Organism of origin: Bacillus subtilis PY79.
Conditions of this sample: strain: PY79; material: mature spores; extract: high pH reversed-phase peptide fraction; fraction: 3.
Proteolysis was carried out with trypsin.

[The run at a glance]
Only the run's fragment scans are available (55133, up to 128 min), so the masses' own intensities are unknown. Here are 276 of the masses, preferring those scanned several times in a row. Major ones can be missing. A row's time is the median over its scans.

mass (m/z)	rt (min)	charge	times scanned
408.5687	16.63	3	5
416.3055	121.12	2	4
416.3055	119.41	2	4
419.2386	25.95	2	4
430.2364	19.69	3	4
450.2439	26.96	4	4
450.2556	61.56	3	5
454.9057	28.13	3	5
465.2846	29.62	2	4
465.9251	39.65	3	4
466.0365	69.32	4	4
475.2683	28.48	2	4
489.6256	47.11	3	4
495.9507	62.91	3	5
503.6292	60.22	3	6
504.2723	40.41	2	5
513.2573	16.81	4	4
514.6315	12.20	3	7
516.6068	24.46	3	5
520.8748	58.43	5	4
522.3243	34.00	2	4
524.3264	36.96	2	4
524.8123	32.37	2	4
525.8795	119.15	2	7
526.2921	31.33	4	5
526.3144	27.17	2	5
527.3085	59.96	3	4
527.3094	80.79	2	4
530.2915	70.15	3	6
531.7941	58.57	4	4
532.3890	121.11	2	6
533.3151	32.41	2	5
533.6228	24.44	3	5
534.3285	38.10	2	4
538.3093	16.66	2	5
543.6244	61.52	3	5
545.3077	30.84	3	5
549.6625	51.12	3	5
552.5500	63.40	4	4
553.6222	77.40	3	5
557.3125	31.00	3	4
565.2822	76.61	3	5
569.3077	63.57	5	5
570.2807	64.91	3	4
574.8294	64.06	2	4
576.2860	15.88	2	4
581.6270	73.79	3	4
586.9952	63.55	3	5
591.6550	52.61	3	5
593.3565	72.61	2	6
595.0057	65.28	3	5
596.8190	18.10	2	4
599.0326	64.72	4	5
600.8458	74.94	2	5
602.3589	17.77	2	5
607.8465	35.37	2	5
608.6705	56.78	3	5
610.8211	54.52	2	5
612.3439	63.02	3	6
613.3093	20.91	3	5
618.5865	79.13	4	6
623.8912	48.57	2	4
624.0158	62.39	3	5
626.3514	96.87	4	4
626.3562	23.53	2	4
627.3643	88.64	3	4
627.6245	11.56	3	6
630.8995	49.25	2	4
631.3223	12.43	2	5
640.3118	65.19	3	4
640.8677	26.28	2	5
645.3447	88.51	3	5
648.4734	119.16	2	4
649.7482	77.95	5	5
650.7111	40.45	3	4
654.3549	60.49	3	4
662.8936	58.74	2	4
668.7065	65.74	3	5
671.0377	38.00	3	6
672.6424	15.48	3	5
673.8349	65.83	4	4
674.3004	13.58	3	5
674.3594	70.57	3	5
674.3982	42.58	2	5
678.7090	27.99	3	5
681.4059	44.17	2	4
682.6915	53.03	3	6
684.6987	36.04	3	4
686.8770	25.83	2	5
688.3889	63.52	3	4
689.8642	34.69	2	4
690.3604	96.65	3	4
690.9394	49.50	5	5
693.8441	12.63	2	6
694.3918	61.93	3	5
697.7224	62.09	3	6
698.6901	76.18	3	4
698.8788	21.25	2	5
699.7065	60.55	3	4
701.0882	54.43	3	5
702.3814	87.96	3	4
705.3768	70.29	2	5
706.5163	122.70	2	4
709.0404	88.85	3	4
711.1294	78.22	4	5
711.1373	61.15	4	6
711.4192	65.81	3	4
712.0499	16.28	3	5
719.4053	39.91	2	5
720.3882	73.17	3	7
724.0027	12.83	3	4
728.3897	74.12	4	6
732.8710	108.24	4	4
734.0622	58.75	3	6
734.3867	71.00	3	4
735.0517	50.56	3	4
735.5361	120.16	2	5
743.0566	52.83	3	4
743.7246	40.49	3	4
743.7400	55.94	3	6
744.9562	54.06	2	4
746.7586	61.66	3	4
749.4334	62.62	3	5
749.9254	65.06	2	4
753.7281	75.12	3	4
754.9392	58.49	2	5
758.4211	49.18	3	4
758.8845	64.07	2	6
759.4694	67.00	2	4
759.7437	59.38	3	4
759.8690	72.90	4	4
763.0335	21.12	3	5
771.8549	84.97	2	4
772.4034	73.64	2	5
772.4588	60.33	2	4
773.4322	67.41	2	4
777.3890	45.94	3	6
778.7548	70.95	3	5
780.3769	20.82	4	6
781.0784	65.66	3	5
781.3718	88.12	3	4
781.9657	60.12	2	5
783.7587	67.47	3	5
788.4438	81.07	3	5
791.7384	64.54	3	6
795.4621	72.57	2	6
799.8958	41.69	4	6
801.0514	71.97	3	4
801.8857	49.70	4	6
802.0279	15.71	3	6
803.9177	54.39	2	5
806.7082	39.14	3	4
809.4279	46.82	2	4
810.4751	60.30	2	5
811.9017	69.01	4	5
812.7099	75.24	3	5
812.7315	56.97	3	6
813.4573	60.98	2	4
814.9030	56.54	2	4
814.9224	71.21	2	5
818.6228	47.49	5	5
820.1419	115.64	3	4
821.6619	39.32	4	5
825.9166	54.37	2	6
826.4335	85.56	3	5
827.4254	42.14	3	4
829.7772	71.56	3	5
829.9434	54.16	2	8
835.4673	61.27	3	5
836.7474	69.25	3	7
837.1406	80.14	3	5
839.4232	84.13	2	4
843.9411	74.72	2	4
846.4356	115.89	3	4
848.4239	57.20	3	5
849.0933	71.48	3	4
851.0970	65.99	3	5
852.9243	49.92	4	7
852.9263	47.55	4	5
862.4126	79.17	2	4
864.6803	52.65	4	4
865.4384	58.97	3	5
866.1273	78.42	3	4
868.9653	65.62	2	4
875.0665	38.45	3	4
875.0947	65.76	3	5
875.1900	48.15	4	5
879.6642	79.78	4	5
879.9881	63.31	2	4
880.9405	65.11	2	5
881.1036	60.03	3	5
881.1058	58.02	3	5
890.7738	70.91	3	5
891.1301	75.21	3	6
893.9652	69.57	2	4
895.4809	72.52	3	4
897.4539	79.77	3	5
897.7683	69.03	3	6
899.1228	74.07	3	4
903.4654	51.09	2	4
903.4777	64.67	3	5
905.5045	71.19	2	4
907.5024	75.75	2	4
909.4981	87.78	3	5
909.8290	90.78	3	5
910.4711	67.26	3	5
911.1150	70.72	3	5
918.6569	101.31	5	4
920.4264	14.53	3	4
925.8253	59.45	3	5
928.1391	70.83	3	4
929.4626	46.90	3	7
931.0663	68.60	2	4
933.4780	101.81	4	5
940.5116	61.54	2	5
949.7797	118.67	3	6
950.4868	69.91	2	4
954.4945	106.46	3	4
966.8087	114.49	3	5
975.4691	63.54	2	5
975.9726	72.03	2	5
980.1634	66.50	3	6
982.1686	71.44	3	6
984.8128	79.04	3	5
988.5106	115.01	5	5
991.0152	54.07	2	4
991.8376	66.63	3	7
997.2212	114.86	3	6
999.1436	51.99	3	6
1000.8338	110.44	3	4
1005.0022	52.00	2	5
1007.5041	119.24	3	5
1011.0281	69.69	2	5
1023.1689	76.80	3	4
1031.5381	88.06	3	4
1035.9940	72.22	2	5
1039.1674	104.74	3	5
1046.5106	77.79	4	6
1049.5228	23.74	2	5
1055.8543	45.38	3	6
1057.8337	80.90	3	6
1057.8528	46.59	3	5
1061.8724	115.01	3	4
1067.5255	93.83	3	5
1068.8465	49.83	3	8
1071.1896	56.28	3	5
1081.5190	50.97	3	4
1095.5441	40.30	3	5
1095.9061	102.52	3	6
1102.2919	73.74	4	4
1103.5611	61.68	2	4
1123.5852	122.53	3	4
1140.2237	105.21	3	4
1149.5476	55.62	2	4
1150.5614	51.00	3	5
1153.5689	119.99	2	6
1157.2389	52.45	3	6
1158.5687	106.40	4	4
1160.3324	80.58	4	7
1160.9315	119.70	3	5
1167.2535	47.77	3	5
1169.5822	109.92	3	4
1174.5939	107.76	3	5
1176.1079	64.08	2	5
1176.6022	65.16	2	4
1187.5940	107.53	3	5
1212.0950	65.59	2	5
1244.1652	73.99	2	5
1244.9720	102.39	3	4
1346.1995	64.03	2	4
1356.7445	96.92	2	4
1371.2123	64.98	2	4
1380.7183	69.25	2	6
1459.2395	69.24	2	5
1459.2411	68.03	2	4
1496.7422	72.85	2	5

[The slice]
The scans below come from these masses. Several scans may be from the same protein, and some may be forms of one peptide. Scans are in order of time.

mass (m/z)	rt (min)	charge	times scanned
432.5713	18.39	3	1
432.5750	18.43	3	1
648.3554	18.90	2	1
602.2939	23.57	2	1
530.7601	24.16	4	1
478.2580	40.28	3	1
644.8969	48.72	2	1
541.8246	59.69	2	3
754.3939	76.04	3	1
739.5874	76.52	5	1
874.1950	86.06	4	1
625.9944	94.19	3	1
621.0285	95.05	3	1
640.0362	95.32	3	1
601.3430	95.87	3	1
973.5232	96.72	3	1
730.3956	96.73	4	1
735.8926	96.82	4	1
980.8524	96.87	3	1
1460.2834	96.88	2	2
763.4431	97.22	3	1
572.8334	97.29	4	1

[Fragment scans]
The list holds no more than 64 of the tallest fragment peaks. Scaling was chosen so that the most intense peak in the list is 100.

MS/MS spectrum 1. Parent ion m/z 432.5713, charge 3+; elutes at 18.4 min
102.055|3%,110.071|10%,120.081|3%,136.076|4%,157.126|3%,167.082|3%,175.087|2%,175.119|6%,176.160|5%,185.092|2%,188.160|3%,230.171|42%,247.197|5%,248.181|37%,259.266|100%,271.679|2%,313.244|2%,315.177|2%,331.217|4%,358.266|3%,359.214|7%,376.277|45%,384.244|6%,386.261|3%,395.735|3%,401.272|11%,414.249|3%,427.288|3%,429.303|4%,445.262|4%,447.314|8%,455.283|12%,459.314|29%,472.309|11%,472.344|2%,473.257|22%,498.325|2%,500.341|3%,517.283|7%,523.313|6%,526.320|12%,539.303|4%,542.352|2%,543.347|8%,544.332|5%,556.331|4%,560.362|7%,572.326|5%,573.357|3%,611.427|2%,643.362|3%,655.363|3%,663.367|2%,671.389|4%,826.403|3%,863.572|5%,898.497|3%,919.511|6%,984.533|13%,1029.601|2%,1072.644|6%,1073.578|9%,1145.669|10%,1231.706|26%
Fragment ions: 376.277: y1, 523.313: y2, 359.214: b1, 473.257: b2, 572.326: b3, 358.266: y1-H2O, 459.314: y2-CH4SO, 573.357: y3-CH4SO, 331.217: a1, 445.262: a2, 544.332: a3, 102.055: Imm-E, 230.171: tag ion
Assignment: [TMT6plex]-ENVSNM[Oxidation]K[TMT6plex]
Match confidence: confident, 98%
Runners-up: nothing close

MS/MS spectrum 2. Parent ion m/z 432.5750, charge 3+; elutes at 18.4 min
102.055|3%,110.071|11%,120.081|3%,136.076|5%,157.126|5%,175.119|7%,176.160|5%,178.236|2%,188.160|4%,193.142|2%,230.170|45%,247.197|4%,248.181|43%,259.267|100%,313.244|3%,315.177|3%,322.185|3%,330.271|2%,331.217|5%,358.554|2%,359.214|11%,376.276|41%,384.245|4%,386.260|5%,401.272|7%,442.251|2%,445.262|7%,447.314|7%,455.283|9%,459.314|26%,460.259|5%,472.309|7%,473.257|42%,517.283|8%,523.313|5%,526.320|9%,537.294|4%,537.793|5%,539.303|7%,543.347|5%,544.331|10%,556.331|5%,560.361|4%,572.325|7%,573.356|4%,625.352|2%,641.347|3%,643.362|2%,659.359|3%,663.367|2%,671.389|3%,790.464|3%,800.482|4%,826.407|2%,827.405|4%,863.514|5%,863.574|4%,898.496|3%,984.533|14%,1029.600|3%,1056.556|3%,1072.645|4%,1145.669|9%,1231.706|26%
Same precursor as scan 1 and at about the same time. Shared peaks include scan 1's b1, b2, b3, y1 and y2.
Fragment ions: 376.276: y1, 523.313: y2, 359.214: b1, 473.257: b2, 572.325: b3, 659.359: b4, 459.314: y2-CH4SO, 573.356: y3-CH4SO, 641.347: b4-H2O, 331.217: a1, 445.262: a2, 544.331: a3, 102.055: Imm-E, 230.170: tag ion
Assignment: [TMT6plex]-ENVSNM[Oxidation]K[TMT6plex]
Match confidence: fairly confident, 90%
Runners-up: nothing close

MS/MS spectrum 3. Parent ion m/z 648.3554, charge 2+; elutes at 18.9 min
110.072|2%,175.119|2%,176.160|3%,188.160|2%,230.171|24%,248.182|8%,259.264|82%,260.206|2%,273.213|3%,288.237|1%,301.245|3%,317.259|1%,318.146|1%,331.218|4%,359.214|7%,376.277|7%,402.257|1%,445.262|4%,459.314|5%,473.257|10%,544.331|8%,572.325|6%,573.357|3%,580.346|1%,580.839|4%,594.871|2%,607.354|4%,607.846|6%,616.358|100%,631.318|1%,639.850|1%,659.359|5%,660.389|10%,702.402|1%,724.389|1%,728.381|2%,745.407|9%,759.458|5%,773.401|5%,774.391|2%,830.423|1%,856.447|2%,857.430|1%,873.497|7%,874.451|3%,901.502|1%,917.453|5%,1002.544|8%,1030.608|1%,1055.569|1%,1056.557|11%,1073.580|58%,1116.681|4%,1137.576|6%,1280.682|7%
Same neutral mass as scan 1, in a different charge state. Shared peaks include that scan's b1, b2, b3 and y1.
Fragment ions: 376.277: y1, 724.389: y4, 359.214: b1, 473.257: b2, 572.325: b3, 659.359: b4, 773.401: b5, 459.314: y2-CH4SO, 573.357: y3-CH4SO, 660.389: y4-CH4SO, 759.458: y5-CH4SO, 873.497: y6-CH4SO, 331.218: a1, 445.262: a2, 544.331: a3, 745.407: a5, 616.358: parent-CH4SO(2+), 639.850: parent-NH3(2+), 230.171: tag ion
Assignment: [TMT6plex]-ENVSNM[Oxidation]K[TMT6plex]
Match confidence: fairly confident, 90%
Runners-up: nothing close

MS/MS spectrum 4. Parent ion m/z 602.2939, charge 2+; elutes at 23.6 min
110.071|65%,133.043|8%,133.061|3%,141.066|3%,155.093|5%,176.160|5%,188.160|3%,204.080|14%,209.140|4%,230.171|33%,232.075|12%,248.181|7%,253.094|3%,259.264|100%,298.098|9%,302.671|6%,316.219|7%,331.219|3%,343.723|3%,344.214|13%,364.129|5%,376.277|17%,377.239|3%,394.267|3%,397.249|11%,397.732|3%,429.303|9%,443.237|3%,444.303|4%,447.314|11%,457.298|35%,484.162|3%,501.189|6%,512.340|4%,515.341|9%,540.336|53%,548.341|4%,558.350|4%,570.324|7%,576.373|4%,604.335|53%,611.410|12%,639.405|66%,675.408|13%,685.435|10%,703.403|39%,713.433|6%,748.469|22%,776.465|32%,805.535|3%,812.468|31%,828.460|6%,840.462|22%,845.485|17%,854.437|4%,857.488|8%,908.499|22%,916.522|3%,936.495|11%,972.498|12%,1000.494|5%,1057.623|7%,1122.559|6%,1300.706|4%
Fragment ions: 133.061: y1, 364.129: y3, 501.189: y4, 344.214: b1, 457.298: b2, 604.335: b3, 703.403: b4, 840.462: b5, 1000.494: b6, 484.162: y4-NH3, 540.336: b3-CH4SO, 639.405: b4-CH4SO, 776.465: b5-CH4SO, 936.495: b6-CH4SO, 316.219: a1, 429.303: a2, 675.408: a4, 812.468: a5, 972.498: a6, 110.071: Imm-H, 133.043: Imm-C(cam), 230.171: tag ion
Assignment: [TMT6plex]-NLM[Oxidation]VHC[Carbamidomethyl]AN
Match confidence: confident, 99%
Runners-up: nothing close

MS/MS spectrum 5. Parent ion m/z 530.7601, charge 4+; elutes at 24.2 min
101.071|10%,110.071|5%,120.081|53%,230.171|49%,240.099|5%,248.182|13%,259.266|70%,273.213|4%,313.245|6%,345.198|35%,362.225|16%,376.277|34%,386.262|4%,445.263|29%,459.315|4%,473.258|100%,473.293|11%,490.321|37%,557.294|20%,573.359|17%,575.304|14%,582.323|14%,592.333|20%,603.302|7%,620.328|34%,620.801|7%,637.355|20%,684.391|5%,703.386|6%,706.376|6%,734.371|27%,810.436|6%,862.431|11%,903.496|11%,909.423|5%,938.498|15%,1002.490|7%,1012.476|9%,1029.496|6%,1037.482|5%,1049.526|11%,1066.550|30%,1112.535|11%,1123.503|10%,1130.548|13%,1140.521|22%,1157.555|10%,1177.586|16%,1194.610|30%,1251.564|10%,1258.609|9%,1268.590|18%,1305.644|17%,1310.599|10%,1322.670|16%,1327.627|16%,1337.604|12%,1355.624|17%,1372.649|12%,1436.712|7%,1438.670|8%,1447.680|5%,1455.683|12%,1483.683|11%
Fragment ions: 1310.599: y12, 345.198: b1, 473.258: b2, 810.436: b5, 445.263: a2, 101.071: Imm-Q, 110.071: Imm-H, 230.171: tag ion
Assignment: [TMT6plex]-DQSIHYDGATSLEQNGR
Match confidence: doubtful, 25%
Runners-up: nothing close

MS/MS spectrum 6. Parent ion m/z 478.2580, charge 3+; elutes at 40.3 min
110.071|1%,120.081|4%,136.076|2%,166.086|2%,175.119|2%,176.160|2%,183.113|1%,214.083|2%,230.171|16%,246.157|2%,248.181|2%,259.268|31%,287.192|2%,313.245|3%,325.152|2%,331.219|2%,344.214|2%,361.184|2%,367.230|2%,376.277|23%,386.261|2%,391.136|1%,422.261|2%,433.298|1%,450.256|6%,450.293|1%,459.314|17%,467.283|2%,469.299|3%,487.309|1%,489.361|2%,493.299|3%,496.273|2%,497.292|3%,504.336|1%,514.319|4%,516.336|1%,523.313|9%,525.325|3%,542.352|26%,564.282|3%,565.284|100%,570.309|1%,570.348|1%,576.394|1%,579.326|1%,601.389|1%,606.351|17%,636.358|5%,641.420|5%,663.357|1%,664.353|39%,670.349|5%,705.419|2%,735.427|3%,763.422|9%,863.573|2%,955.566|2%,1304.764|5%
Fragment ions: 376.277: y1, 523.313: y2, 670.349: y3, 287.192: b1, 450.256: b2, 565.284: b3, 664.353: b4, 763.422: b5, 459.314: y2-CH4SO, 606.351: y3-CH4SO, 705.419: y4-CH4SO, 422.261: a2, 636.358: a4, 735.427: a5, 136.076: Imm-Y, 230.171: tag ion
Assignment: [TMT6plex]-GYDVVM[Oxidation]M[Oxidation]K[TMT6plex]
Match confidence: confident, 99%
Runners-up: nothing close

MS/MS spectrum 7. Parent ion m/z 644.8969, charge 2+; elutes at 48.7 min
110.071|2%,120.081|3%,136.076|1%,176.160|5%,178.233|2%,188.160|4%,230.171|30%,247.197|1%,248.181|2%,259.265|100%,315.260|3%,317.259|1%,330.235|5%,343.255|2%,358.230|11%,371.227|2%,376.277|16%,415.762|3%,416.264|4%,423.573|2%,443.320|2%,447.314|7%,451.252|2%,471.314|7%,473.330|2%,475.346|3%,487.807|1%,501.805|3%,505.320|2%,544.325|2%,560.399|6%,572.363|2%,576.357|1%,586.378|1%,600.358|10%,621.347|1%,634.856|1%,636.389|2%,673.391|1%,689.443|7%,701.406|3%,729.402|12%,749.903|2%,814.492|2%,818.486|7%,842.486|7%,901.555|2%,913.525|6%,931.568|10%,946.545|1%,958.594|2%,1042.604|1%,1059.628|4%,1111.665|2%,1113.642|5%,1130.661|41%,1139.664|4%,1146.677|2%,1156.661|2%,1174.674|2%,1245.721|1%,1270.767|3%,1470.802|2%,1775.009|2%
Fragment ions: 376.277: y1, 447.314: y2, 560.399: y3, 689.443: y4, 818.486: y5, 931.568: y6, 358.230: b1, 471.314: b2, 600.358: b3, 729.402: b4, 842.486: b5, 913.525: b6, 330.235: a1, 443.320: a2, 572.363: a3, 701.406: a4, 814.492: a5, 636.389: parent-NH3(2+), 230.171: tag ion
Assignment: [TMT6plex]-QLEELAK[TMT6plex]
Match confidence: fairly confident, 90%
Runners-up: nothing close

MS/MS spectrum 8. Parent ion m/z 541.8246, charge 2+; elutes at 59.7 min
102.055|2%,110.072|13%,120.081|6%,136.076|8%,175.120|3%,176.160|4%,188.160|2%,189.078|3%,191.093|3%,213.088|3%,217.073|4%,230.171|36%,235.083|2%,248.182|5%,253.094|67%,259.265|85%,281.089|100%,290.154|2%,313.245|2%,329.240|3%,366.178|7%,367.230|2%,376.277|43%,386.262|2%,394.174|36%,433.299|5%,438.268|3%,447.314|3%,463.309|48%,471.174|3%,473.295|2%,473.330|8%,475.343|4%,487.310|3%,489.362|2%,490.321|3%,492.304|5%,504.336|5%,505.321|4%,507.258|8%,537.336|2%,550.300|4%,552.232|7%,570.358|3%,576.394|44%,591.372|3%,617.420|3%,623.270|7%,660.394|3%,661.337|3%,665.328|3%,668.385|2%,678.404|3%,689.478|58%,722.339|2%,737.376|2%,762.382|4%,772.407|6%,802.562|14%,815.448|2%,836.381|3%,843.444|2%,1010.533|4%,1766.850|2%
Fragment ions: none made
Assignment: unidentified

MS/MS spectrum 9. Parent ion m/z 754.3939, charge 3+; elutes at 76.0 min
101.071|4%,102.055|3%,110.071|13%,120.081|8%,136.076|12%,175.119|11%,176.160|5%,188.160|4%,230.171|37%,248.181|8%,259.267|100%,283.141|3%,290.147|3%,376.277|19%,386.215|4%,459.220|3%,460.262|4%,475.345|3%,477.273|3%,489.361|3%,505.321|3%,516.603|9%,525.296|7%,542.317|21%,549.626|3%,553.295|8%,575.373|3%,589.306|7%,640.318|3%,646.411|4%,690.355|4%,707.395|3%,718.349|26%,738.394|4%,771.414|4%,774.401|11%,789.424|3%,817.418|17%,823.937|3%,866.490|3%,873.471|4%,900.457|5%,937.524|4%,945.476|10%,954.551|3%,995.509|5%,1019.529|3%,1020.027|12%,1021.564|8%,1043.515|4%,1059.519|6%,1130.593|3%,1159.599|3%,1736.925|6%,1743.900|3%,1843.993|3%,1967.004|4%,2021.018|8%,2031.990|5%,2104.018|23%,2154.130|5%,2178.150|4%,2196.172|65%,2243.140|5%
Fragment ions: 175.119: y1, 386.215: y3, 542.317: y4, 954.551: y8, 771.414: y13(2+), 900.457: y15(2+), 460.262: b2, 589.306: b3, 718.349: b4, 817.418: b5, 945.476: b6, 1059.519: b7, 525.296: y4-NH3, 640.318: y5-NH3, 866.490: y7-NH3, 937.524: y8-NH3, 690.355: a4, 789.424: a5, 101.071: Imm-Q, 102.055: Imm-E, 230.171: tag ion
Assignment: [TMT6plex]-TEEEVQNVM[Oxidation]AILDRNPR with an M+2 precursor
Match confidence: confident, 99%
Runners-up: nothing close

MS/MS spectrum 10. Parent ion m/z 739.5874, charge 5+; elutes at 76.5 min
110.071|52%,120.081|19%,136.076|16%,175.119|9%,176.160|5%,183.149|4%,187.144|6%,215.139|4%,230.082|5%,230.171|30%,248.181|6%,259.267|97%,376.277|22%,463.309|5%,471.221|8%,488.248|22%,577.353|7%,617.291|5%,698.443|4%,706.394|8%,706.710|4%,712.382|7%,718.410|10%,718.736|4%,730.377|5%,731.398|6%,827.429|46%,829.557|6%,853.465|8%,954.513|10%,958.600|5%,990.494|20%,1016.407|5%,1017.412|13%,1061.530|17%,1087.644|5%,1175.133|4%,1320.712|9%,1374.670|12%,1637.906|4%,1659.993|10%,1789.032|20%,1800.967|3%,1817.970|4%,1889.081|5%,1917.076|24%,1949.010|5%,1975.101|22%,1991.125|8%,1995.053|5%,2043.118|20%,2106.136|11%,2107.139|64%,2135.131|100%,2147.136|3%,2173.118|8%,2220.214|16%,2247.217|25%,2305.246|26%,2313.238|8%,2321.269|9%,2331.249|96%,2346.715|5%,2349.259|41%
Fragment ions: 175.119: y1, 488.248: y4, 617.291: y5, 730.377: y6, 827.429: y7, 990.494: y8, 1061.530: y9, 829.557: b3, 958.600: b4, 1087.644: b5, 1659.993: b8, 1789.032: b9, 1975.101: b11, 2135.131: b12, 712.382: b12(3+), 2349.259: b14, 1175.133: b14(2+), 471.221: y4-NH3, 2331.249: b14-H2O, 2107.139: a12, 2321.269: a14, 187.144: internal IT-CO, 215.139: internal IT, 110.071: Imm-H, 120.081: Imm-F, 136.076: Imm-Y, 230.171: tag ion
Assignment: [TMT6plex]-K[TMT6plex]LEEETNK[TMT6plex]EEGC[Carbamidomethyl]ITFHAYPLEPSER
Match confidence: confident, 99%
Runners-up: nothing close

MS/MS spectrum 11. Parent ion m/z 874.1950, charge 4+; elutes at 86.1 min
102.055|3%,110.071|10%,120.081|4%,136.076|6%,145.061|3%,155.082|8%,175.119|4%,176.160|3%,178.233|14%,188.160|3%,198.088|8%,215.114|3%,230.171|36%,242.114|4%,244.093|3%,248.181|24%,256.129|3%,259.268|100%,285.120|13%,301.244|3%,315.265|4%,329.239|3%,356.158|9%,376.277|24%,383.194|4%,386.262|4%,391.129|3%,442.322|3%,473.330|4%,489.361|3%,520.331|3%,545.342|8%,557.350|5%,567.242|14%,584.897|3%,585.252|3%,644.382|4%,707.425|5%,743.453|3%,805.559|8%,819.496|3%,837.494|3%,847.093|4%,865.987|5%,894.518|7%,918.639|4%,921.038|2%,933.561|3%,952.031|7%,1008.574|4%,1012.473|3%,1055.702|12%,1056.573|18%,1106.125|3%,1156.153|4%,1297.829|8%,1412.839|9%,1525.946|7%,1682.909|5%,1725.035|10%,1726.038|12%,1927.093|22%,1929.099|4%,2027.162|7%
Fragment ions: none made
Assignment: none found

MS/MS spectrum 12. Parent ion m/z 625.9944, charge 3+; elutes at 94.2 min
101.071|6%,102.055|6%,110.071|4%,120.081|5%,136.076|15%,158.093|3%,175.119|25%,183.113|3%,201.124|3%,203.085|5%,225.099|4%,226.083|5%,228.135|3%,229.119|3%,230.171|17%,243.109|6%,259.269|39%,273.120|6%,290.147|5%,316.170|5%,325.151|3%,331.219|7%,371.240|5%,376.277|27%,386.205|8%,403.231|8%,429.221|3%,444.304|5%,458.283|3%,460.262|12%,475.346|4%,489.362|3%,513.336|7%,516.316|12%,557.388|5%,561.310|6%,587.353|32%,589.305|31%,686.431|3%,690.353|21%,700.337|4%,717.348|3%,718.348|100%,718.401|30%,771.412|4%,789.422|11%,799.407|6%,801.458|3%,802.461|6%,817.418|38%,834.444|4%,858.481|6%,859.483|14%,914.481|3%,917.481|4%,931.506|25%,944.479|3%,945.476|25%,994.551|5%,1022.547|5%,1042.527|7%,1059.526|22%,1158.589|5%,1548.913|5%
Fragment ions: 175.119: y1, 290.147: y2, 403.231: y3, 516.316: y4, 587.353: y5, 718.401: y6, 931.506: y8, 331.219: b1, 460.262: b2, 589.305: b3, 718.348: b4, 817.418: b5, 945.476: b6, 1059.526: b7, 1158.589: b8, 158.093: y1-NH3, 273.120: y2-NH3, 386.205: y3-NH3, 914.481: y8-NH3, 700.337: b4-H2O, 799.407: b5-H2O, 561.310: a3, 690.353: a4, 789.422: a5, 917.481: a6, 201.124: internal EV-CO, 203.085: internal MA, 228.135: internal VQ, 229.119: internal EV, 243.109: internal QN, 316.170: internal MAI, 101.071: Imm-Q, 102.055: Imm-E, 230.171: tag ion
Assignment: [TMT6plex]-TEEEVQNVMAILDR
Match confidence: confident, 99%
Runners-up: nothing close

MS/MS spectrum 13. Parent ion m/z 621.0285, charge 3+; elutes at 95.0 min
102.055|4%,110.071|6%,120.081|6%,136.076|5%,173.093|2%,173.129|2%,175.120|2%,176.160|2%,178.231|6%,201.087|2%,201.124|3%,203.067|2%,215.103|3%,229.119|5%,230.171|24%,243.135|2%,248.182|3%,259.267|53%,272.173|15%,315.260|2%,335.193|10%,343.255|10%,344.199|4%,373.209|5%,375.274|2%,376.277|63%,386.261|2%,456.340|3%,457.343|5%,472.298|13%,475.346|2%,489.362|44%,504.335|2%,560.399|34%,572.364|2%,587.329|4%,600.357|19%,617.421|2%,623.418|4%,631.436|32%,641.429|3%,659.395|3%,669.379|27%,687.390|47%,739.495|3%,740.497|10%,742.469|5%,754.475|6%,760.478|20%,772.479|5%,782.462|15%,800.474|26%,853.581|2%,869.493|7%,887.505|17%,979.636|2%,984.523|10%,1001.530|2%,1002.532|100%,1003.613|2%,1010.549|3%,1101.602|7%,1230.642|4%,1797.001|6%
Fragment ions: 376.277: y1, 489.362: y2, 560.399: y3, 631.436: y4, 760.478: y5, 343.255: b1, 472.298: b2, 600.357: b3, 687.390: b4, 800.474: b5, 887.505: b6, 1002.532: b7, 1101.602: b8, 1230.642: b9, 742.469: y5-H2O, 669.379: b4-H2O, 782.462: b5-H2O, 869.493: b6-H2O, 984.523: b7-H2O, 315.260: a1, 572.364: a3, 659.395: a4, 772.479: a5, 173.093: internal EA-CO, 173.129: internal SL-CO, 201.087: internal EA, 201.124: internal SL, 203.067: internal SD, 215.103: internal DV, 229.119: internal VE, 102.055: Imm-E, 230.171: tag ion
Assignment: [TMT6plex]-IEQSLSDVEAALK[TMT6plex]
Match confidence: confident, 99%
Runners-up: nothing close

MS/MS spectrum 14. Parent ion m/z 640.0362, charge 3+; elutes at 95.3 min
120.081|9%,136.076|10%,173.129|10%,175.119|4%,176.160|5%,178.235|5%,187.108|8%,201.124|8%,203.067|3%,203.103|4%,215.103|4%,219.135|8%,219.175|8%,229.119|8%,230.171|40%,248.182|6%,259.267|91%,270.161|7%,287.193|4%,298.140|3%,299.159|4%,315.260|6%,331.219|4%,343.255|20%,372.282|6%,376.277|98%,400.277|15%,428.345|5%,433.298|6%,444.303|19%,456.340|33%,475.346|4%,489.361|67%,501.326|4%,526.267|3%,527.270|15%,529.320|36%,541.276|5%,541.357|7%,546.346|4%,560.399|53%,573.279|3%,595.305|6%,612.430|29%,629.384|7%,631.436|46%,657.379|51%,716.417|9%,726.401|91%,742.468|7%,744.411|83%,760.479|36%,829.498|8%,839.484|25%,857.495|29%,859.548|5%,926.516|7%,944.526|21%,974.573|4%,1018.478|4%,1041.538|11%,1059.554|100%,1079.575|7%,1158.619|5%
Compared with scan 13, this peptide measures about 57.02 Da heavier. Shared peaks include scan 13's y1, y2, y3, y4 and y5. Shifted by that mass: scan 13's b1 to 400.277 (b2 here), b2 to 529.320 (b3 here), b3 to 657.379 (b4 here), b4 to 744.411 (b5 here), b5 to 857.495 (b6 here).
Fragment ions: 376.277: y1, 489.361: y2, 560.399: y3, 631.436: y4, 760.479: y5, 859.548: y6, 974.573: y7, 287.193: b1, 400.277: b2, 529.320: b3, 657.379: b4, 744.411: b5, 857.495: b6, 944.526: b7, 1059.554: b8, 1158.619: b9, 742.468: y5-H2O, 726.401: b5-H2O, 839.484: b6-H2O, 926.516: b7-H2O, 1041.538: b8-H2O, 372.282: a2, 501.326: a3, 629.384: a4, 716.417: a5, 829.498: a6, 173.129: internal SL-CO, 187.108: internal DV-CO, 201.124: internal SL, 203.067: internal SD, 215.103: internal DV, 229.119: internal VE, 230.171: tag ion
Assignment: [TMT6plex]-GIEQSLSDVEAALK[TMT6plex]
Match confidence: confident, 99%
Runners-up: nothing close

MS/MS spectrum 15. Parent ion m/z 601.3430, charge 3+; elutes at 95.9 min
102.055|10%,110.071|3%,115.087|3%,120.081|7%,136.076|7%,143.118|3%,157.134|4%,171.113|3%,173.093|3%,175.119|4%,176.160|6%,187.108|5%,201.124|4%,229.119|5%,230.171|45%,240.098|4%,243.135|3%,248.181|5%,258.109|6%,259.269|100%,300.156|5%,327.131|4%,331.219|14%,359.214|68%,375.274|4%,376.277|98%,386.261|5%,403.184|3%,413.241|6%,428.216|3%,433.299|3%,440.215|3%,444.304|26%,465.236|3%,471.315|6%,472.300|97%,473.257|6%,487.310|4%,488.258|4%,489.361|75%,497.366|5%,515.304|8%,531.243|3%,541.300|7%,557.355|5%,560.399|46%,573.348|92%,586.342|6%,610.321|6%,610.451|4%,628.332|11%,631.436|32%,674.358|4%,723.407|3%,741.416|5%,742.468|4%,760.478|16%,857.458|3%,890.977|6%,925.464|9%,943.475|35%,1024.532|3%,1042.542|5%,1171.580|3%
Relative to scan 13, this peptide measures about 59.06 Da lighter. Recurring here: scan 13's y1, y2, y3, y4 and y5. Shifted by that mass: that scan's b2 to 413.241 (b4 here), b3 to 541.300 (b5 here), b4 to 628.332 (b6 here), b5 to 741.416 (b7 here), b7 to 943.475 (b9 here).
Fragment ions: 376.277: y1, 489.361: y2, 560.399: y3, 631.436: y4, 760.478: y5, 171.113: b2, 413.241: b4, 541.300: b5, 628.332: b6, 741.416: b7, 943.475: b9, 1042.542: b10, 1171.580: b11, 742.468: y5-H2O, 610.321: b6-H2O, 723.407: b7-H2O, 925.464: b9-H2O, 1024.532: b10-H2O, 143.118: a2, 300.156: internal GIE, 403.184: internal SLSD, 428.216: internal GIEQ, 102.055: Imm-E, 230.171: tag ion
Assignment: IGIEQSLSDVEAALK[TMT6plex]
Match confidence: confident, 99%
Runners-up: nothing close

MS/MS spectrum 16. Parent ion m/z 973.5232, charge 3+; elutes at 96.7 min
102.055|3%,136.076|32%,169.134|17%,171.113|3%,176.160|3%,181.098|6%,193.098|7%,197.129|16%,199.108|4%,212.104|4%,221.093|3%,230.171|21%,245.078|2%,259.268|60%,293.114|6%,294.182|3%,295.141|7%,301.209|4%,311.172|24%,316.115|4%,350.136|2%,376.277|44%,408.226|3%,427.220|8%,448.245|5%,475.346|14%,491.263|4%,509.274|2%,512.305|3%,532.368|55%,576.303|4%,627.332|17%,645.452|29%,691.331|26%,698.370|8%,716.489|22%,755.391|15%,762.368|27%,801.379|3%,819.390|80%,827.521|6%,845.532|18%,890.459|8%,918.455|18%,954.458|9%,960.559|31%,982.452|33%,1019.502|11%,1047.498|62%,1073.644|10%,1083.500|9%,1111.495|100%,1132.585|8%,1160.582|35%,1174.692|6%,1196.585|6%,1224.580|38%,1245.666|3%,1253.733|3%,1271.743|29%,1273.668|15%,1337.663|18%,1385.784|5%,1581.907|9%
Fragment ions: 376.277: y1, 475.346: y2, 532.368: y3, 645.452: y4, 716.489: y5, 845.532: y6, 960.559: y7, 1073.644: y8, 1174.692: y9, 1271.743: y10, 1385.784: y11, 1581.907: y13, 301.209: b1, 448.245: b2, 576.303: b3, 691.331: b4, 762.368: b5, 819.390: b6, 982.452: b7, 1111.495: b8, 1224.580: b9, 1337.663: b10, 827.521: y6-H2O, 1253.733: y10-H2O, 512.305: b3-CH4SO, 627.332: b4-CH4SO, 698.370: b5-CH4SO, 755.391: b6-CH4SO, 801.379: b6-H2O, 918.455: b7-CH4SO, 1047.498: b8-CH4SO, 1160.582: b9-CH4SO, 1273.668: b10-CH4SO, 954.458: a7, 1083.500: a8, 1196.585: a9, 169.134: internal PV-CO, 171.113: internal LG, 181.098: internal PT-H2O, 193.098: internal GY-CO, 197.129: internal PV, 199.108: internal PT, 212.104: internal NP, 221.093: internal GY, 245.078: internal DE, 293.114: internal YE, 311.172: internal PVN, 316.115: internal DEA, 350.136: internal GYE, 408.226: internal PVNP, 427.220: internal PTID, 509.274: internal PVNPT, 102.055: Imm-E, 136.076: Imm-Y, 230.171: tag ion
Assignment: [TMT6plex]-AM[Oxidation]QDAGYEIIPVNPTIDEALGVK[TMT6plex]
Match confidence: confident, 99%
Runners-up: nothing close

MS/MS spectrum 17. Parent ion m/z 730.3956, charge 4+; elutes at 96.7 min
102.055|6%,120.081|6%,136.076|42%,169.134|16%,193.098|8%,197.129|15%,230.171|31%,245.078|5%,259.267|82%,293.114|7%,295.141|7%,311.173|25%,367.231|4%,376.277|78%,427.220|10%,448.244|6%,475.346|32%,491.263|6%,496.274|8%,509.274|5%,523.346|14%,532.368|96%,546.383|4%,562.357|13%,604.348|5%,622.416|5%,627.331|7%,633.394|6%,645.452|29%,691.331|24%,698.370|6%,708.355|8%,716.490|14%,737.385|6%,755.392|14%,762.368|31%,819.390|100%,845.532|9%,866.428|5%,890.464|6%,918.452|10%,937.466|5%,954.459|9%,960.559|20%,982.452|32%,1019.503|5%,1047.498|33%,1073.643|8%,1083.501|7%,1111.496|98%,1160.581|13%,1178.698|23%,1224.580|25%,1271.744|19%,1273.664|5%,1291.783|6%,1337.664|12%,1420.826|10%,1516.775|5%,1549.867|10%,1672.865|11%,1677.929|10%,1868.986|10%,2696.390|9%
The same neutral mass as scan 16, at another charge and at about the same time. Recurring here: scan 16's y2, y3, y4, y5, y6, y7, y8 and y10.
Fragment ions: 376.277: y1, 475.346: y2, 532.368: y3, 645.452: y4, 716.490: y5, 845.532: y6, 960.559: y7, 1073.643: y8, 1271.744: y10, 448.244: b2, 691.331: b4, 762.368: b5, 819.390: b6, 982.452: b7, 1111.496: b8, 1224.580: b9, 1337.664: b10, 627.331: b4-CH4SO, 698.370: b5-CH4SO, 755.392: b6-CH4SO, 918.452: b7-CH4SO, 1047.498: b8-CH4SO, 1160.581: b9-CH4SO, 1273.664: b10-CH4SO, 954.459: a7, 1083.501: a8, 169.134: internal PV-CO, 197.129: internal PV, 245.078: internal DE, 293.114: internal YE, 311.173: internal PVN, 427.220: internal PTID, 509.274: internal PVNPT, 102.055: Imm-E, 136.076: Imm-Y, 230.171: tag ion
Assignment: [TMT6plex]-AM[Oxidation]QDAGYEIIPVNPTIDEALGVK[TMT6plex]
Match confidence: confident, 99%
Runners-up: nothing close

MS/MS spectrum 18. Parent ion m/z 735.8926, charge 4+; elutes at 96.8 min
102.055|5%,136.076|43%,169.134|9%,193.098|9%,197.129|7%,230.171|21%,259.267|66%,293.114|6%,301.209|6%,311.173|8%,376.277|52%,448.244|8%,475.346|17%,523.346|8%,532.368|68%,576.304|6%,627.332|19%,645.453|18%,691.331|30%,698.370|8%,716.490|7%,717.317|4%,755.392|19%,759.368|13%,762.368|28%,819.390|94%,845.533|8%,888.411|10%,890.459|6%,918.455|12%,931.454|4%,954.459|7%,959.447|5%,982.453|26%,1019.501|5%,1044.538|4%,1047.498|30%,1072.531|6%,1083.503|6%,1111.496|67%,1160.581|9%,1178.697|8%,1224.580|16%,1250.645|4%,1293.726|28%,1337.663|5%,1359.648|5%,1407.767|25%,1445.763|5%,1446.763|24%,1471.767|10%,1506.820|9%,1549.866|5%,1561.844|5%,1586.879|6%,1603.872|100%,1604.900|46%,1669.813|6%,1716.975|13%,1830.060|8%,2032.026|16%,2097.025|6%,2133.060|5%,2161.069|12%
Relative to scan 17, this peptide measures about 21.99 Da heavier. Shared peaks include scan 17's b9, b10, y1, y2, y3, y4, y5 and y6. Moved by the same mass: scan 17's y10 to 1293.726.
Fragment ions: 376.277: y1, 475.346: y2, 532.368: y3, 645.453: y4, 716.490: y5, 845.533: y6, 1293.726: y10, 1407.767: y11, 1716.975: y14, 1830.060: y15, 301.209: b1, 448.244: b2, 576.304: b3, 691.331: b4, 762.368: b5, 819.390: b6, 982.453: b7, 1111.496: b8, 1224.580: b9, 1337.663: b10, 1586.879: y13-NH3, 627.332: b4-CH4SO, 698.370: b5-CH4SO, 755.392: b6-CH4SO, 918.455: b7-CH4SO, 1047.498: b8-CH4SO, 1160.581: b9-CH4SO, 2032.026: b17-CH4SO, 2161.069: b18-CH4SO, 954.459: a7, 1083.503: a8, 169.134: internal PV-CO, 197.129: internal PV, 293.114: internal YE, 311.173: internal PVN, 102.055: Imm-E, 136.076: Imm-Y, 230.171: tag ion
Assignment: [TMT6plex]-AM[Oxidation]QDAGYEIIPVNPTIDEALGVK[TMT6plex] plus a sodium ion in place of a proton (+21.982 Da), site not determined
Match confidence: fairly confident, 90%
Runners-up: nothing close

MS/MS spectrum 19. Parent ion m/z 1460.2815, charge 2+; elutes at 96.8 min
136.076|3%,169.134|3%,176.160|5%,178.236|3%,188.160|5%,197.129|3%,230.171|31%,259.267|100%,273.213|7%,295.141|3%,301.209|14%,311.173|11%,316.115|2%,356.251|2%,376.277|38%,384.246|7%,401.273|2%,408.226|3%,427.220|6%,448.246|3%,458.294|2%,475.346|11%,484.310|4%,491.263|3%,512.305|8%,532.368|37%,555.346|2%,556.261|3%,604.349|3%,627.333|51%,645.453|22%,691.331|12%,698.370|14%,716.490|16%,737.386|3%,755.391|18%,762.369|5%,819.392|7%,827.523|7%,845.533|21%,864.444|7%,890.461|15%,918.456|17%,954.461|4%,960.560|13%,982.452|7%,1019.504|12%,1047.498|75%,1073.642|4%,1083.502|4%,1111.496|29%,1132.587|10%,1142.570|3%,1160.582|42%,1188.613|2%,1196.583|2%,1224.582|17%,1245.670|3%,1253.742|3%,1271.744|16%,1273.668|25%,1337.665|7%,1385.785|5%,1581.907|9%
Fragment ions: 376.277: y1, 475.346: y2, 532.368: y3, 645.453: y4, 716.490: y5, 845.533: y6, 960.560: y7, 1073.642: y8, 1271.744: y10, 1385.785: y11, 1581.907: y13, 301.209: b1, 448.246: b2, 691.331: b4, 762.369: b5, 819.392: b6, 982.452: b7, 1111.496: b8, 1224.582: b9, 1337.665: b10, 827.523: y6-H2O, 1253.742: y10-H2O, 384.246: b2-CH4SO, 512.305: b3-CH4SO, 627.333: b4-CH4SO, 698.370: b5-CH4SO, 755.391: b6-CH4SO, 918.456: b7-CH4SO, 1047.498: b8-CH4SO, 1160.582: b9-CH4SO, 1273.668: b10-CH4SO, 273.213: a1, 954.461: a7, 1083.502: a8, 1196.583: a9, 311.173: internal PVN, 316.115: internal DEA, 408.226: internal PVNP, 427.220: internal PTID, 556.261: internal PTIDE, 136.076: Imm-Y, 230.171: tag ion
Assignment: [TMT6plex]-AM[Oxidation]QDAGYEIIPVNPTIDEALGVK[TMT6plex] with an M+1 precursor
Match confidence: confident, 99%
Runners-up: nothing close

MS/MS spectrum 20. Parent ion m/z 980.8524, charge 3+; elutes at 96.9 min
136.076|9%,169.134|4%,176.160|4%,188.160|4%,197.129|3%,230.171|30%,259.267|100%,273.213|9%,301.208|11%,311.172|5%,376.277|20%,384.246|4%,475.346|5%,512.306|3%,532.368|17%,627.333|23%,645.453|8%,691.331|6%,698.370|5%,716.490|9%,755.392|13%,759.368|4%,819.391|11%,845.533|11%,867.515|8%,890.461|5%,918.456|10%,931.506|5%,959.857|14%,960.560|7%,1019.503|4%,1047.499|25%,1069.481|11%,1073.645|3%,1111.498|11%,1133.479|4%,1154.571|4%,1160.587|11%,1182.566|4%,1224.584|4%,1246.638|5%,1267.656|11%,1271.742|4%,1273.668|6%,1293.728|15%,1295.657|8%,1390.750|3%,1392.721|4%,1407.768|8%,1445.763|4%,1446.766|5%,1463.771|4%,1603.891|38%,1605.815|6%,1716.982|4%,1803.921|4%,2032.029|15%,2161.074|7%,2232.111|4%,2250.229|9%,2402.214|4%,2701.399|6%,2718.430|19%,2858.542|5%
Same neutral mass and time as scan 18, whose y2, y3, y4, y5, y6, y10, y11 and y14 recur. So this is probably the same peptide, although on its own this scan gives no match.
Fragment ions: none made
Assignment: unidentified

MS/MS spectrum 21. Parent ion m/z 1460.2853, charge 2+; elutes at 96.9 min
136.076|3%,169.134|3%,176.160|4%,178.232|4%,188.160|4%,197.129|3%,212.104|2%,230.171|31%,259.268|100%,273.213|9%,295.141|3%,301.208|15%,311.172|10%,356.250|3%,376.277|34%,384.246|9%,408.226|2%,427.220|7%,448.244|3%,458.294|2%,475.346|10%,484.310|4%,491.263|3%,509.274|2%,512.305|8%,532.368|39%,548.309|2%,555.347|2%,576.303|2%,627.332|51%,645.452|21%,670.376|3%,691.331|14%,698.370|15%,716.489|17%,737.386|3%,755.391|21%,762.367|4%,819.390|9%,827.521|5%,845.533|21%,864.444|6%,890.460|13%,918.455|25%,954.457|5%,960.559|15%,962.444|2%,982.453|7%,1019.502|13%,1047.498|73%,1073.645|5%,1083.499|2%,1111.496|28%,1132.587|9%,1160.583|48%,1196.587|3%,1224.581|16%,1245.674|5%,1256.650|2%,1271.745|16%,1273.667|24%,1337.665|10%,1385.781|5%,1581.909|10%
Fragment ions: 376.277: y1, 475.346: y2, 532.368: y3, 645.452: y4, 716.489: y5, 845.533: y6, 960.559: y7, 1073.645: y8, 1271.745: y10, 1385.781: y11, 1581.909: y13, 301.208: b1, 448.244: b2, 576.303: b3, 691.331: b4, 762.367: b5, 819.390: b6, 982.453: b7, 1111.496: b8, 1224.581: b9, 1337.665: b10, 827.521: y6-H2O, 384.246: b2-CH4SO, 512.305: b3-CH4SO, 627.332: b4-CH4SO, 698.370: b5-CH4SO, 755.391: b6-CH4SO, 918.455: b7-CH4SO, 1047.498: b8-CH4SO, 1160.583: b9-CH4SO, 1273.667: b10-CH4SO, 273.213: a1, 548.309: a3, 954.457: a7, 1083.499: a8, 1196.587: a9, 311.172: internal PVN, 408.226: internal PVNP, 427.220: internal PTID, 509.274: internal PVNPT, 136.076: Imm-Y, 230.171: tag ion
Assignment: [TMT6plex]-AM[Oxidation]QDAGYEIIPVNPTIDEALGVK[TMT6plex] with an M+1 precursor
Match confidence: confident, 99%
Runners-up: nothing close

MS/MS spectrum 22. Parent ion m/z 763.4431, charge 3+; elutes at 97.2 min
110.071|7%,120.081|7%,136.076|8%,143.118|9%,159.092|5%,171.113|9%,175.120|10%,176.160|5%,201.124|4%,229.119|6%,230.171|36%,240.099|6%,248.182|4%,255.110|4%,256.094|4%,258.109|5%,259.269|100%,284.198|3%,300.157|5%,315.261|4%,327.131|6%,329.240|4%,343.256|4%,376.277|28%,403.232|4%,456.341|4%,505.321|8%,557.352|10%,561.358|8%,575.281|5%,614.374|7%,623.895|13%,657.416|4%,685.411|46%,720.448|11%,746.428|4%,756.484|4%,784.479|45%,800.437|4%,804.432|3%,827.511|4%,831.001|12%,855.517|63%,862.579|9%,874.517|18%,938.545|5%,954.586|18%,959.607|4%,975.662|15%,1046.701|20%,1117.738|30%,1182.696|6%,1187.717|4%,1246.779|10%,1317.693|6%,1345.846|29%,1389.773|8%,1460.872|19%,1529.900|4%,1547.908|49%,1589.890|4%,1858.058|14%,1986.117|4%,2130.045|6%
Compared with scan 15, this peptide measures about 486.30 Da heavier. Recurring here: scan 15's b2 and y1. Shifted by that mass: scan 15's y2 to 975.662 (y4 here), y3 to 1046.701 (y5 here), y4 to 1117.738 (y6 here), y5 to 1246.779 (y7 here).
Fragment ions: 376.277: y1, 505.321: y2, 862.579: y3, 975.662: y4, 1046.701: y5, 1117.738: y6, 1246.779: y7, 623.895: y7(2+), 1345.846: y8, 1460.872: y9, 1547.908: y10, 831.001: y11(2+), 874.517: y12(2+), 938.545: y13(2+), 171.113: b2, 284.198: b3, 1529.900: y10-H2O, 1858.058: y13-H2O, 143.118: a2, 300.157: internal GIE, 230.171: tag ion
Assignment: IGIEQSLSDVEAALK[TMT6plex]EK[TMT6plex]
Match confidence: confident, 99%
Runners-up: nothing close

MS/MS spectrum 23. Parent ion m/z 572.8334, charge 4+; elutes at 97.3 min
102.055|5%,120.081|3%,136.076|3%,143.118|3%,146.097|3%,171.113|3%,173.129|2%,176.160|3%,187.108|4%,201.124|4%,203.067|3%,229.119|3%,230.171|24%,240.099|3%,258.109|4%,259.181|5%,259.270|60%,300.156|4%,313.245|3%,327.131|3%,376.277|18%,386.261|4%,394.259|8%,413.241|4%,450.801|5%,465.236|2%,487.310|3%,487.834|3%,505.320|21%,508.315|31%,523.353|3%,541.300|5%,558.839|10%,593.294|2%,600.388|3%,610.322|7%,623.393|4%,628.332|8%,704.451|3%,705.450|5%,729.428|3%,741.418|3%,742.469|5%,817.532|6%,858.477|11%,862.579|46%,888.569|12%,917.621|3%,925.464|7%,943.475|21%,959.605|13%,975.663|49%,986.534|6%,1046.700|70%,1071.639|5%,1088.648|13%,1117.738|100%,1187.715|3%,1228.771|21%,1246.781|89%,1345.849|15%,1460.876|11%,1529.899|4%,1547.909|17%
Same neutral mass as scan 22, at another charge and at about the same time. The peaks in common include that scan's y3, y4, y5, y6, y7, y8, y9 and y10.
Fragment ions: 376.277: y1, 505.320: y2, 862.579: y3, 975.663: y4, 1046.700: y5, 1117.738: y6, 1246.781: y7, 1345.849: y8, 1460.876: y9, 1547.909: y10, 171.113: b2, 413.241: b4, 541.300: b5, 628.332: b6, 741.418: b7, 943.475: b9, 487.310: y2-H2O, 1228.771: y7-H2O, 1529.899: y10-H2O, 610.322: b6-H2O, 925.464: b9-H2O, 143.118: a2, 173.129: internal SL-CO, 201.124: internal SL, 203.067: internal SD, 229.119: internal VE, 240.099: internal EQ-H2O, 258.109: internal EQ, 300.156: internal GIE, 102.055: Imm-E, 230.171: tag ion
Assignment: IGIEQSLSDVEAALK[TMT6plex]EK[TMT6plex]
Match confidence: confident, 99%
Runners-up: nothing close

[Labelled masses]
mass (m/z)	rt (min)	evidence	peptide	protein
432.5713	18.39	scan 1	[TMT6plex]-ENVSNM[Oxidation]K[TMT6plex]	alr1
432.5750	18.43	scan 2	[TMT6plex]-ENVSNM[Oxidation]K[TMT6plex]	alr1
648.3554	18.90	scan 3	[TMT6plex]-ENVSNM[Oxidation]K[TMT6plex]	alr1
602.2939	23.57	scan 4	[TMT6plex]-NLM[Oxidation]VHC[Carbamidomethyl]AN	alr1
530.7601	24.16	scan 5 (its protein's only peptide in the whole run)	[TMT6plex]-DQSIHYDGATSLEQNGR (only a guess)	ypzI, if the peptide is right (rests on one peptide)
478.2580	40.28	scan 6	[TMT6plex]-GYDVVM[Oxidation]M[Oxidation]K[TMT6plex]	ykuS
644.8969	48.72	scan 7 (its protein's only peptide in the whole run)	[TMT6plex]-QLEELAK[TMT6plex]	qcrC (rests on one peptide)
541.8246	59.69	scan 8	not assigned	-
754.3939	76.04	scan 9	[TMT6plex]-TEEEVQNVM[Oxidation]AILDRNPR with an M+2 precursor	alr1
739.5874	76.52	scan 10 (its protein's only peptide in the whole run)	[TMT6plex]-K[TMT6plex]LEEETNK[TMT6plex]EEGC[Carbamidomethyl]ITFHAYPLEPSER	yjcS (rests on one peptide)
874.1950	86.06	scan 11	not assigned	-
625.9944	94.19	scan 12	[TMT6plex]-TEEEVQNVMAILDR	alr1
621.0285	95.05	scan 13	[TMT6plex]-IEQSLSDVEAALK[TMT6plex]	ykuS
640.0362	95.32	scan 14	[TMT6plex]-GIEQSLSDVEAALK[TMT6plex]	ykuS
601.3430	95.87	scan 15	IGIEQSLSDVEAALK[TMT6plex]	ykuS
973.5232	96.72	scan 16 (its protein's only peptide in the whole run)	[TMT6plex]-AM[Oxidation]QDAGYEIIPVNPTIDEALGVK[TMT6plex]	yneT (rests on one peptide)
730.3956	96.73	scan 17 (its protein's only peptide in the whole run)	[TMT6plex]-AM[Oxidation]QDAGYEIIPVNPTIDEALGVK[TMT6plex]	yneT (rests on one peptide)
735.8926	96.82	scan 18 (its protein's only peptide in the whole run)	[TMT6plex]-AM[Oxidation]QDAGYEIIPVNPTIDEALGVK[TMT6plex], carrying a sodium ion in place of a proton (+21.982 Da) at an undetermined site	yneT (rests on one peptide)
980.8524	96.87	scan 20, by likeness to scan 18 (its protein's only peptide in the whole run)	[TMT6plex]-AM[Oxidation]QDAGYEIIPVNPTIDEALGVK[TMT6plex] + a sodium ion in place of a proton (+21.982 Da) (site open)	yneT (rests on one peptide)
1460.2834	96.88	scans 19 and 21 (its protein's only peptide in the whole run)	[TMT6plex]-AM[Oxidation]QDAGYEIIPVNPTIDEALGVK[TMT6plex] with an M+1 precursor	yneT (rests on one peptide)
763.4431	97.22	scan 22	IGIEQSLSDVEAALK[TMT6plex]EK[TMT6plex]	ykuS
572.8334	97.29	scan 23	IGIEQSLSDVEAALK[TMT6plex]EK[TMT6plex]	ykuS

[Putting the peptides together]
- Scans 1, 2, 3, 4, 9 and 12: 4 peptides of Alanine racemase 1 (alr1, P10725). These scans cover residues 21-27, 142-158 and 197-204 of its 389 residues.
- Scans 6, 13, 14, 15, 22 and 23: 5 peptides of UPF0180 protein YkuS (ykuS, O34783). These scans cover residues 5-29 of its 81 residues.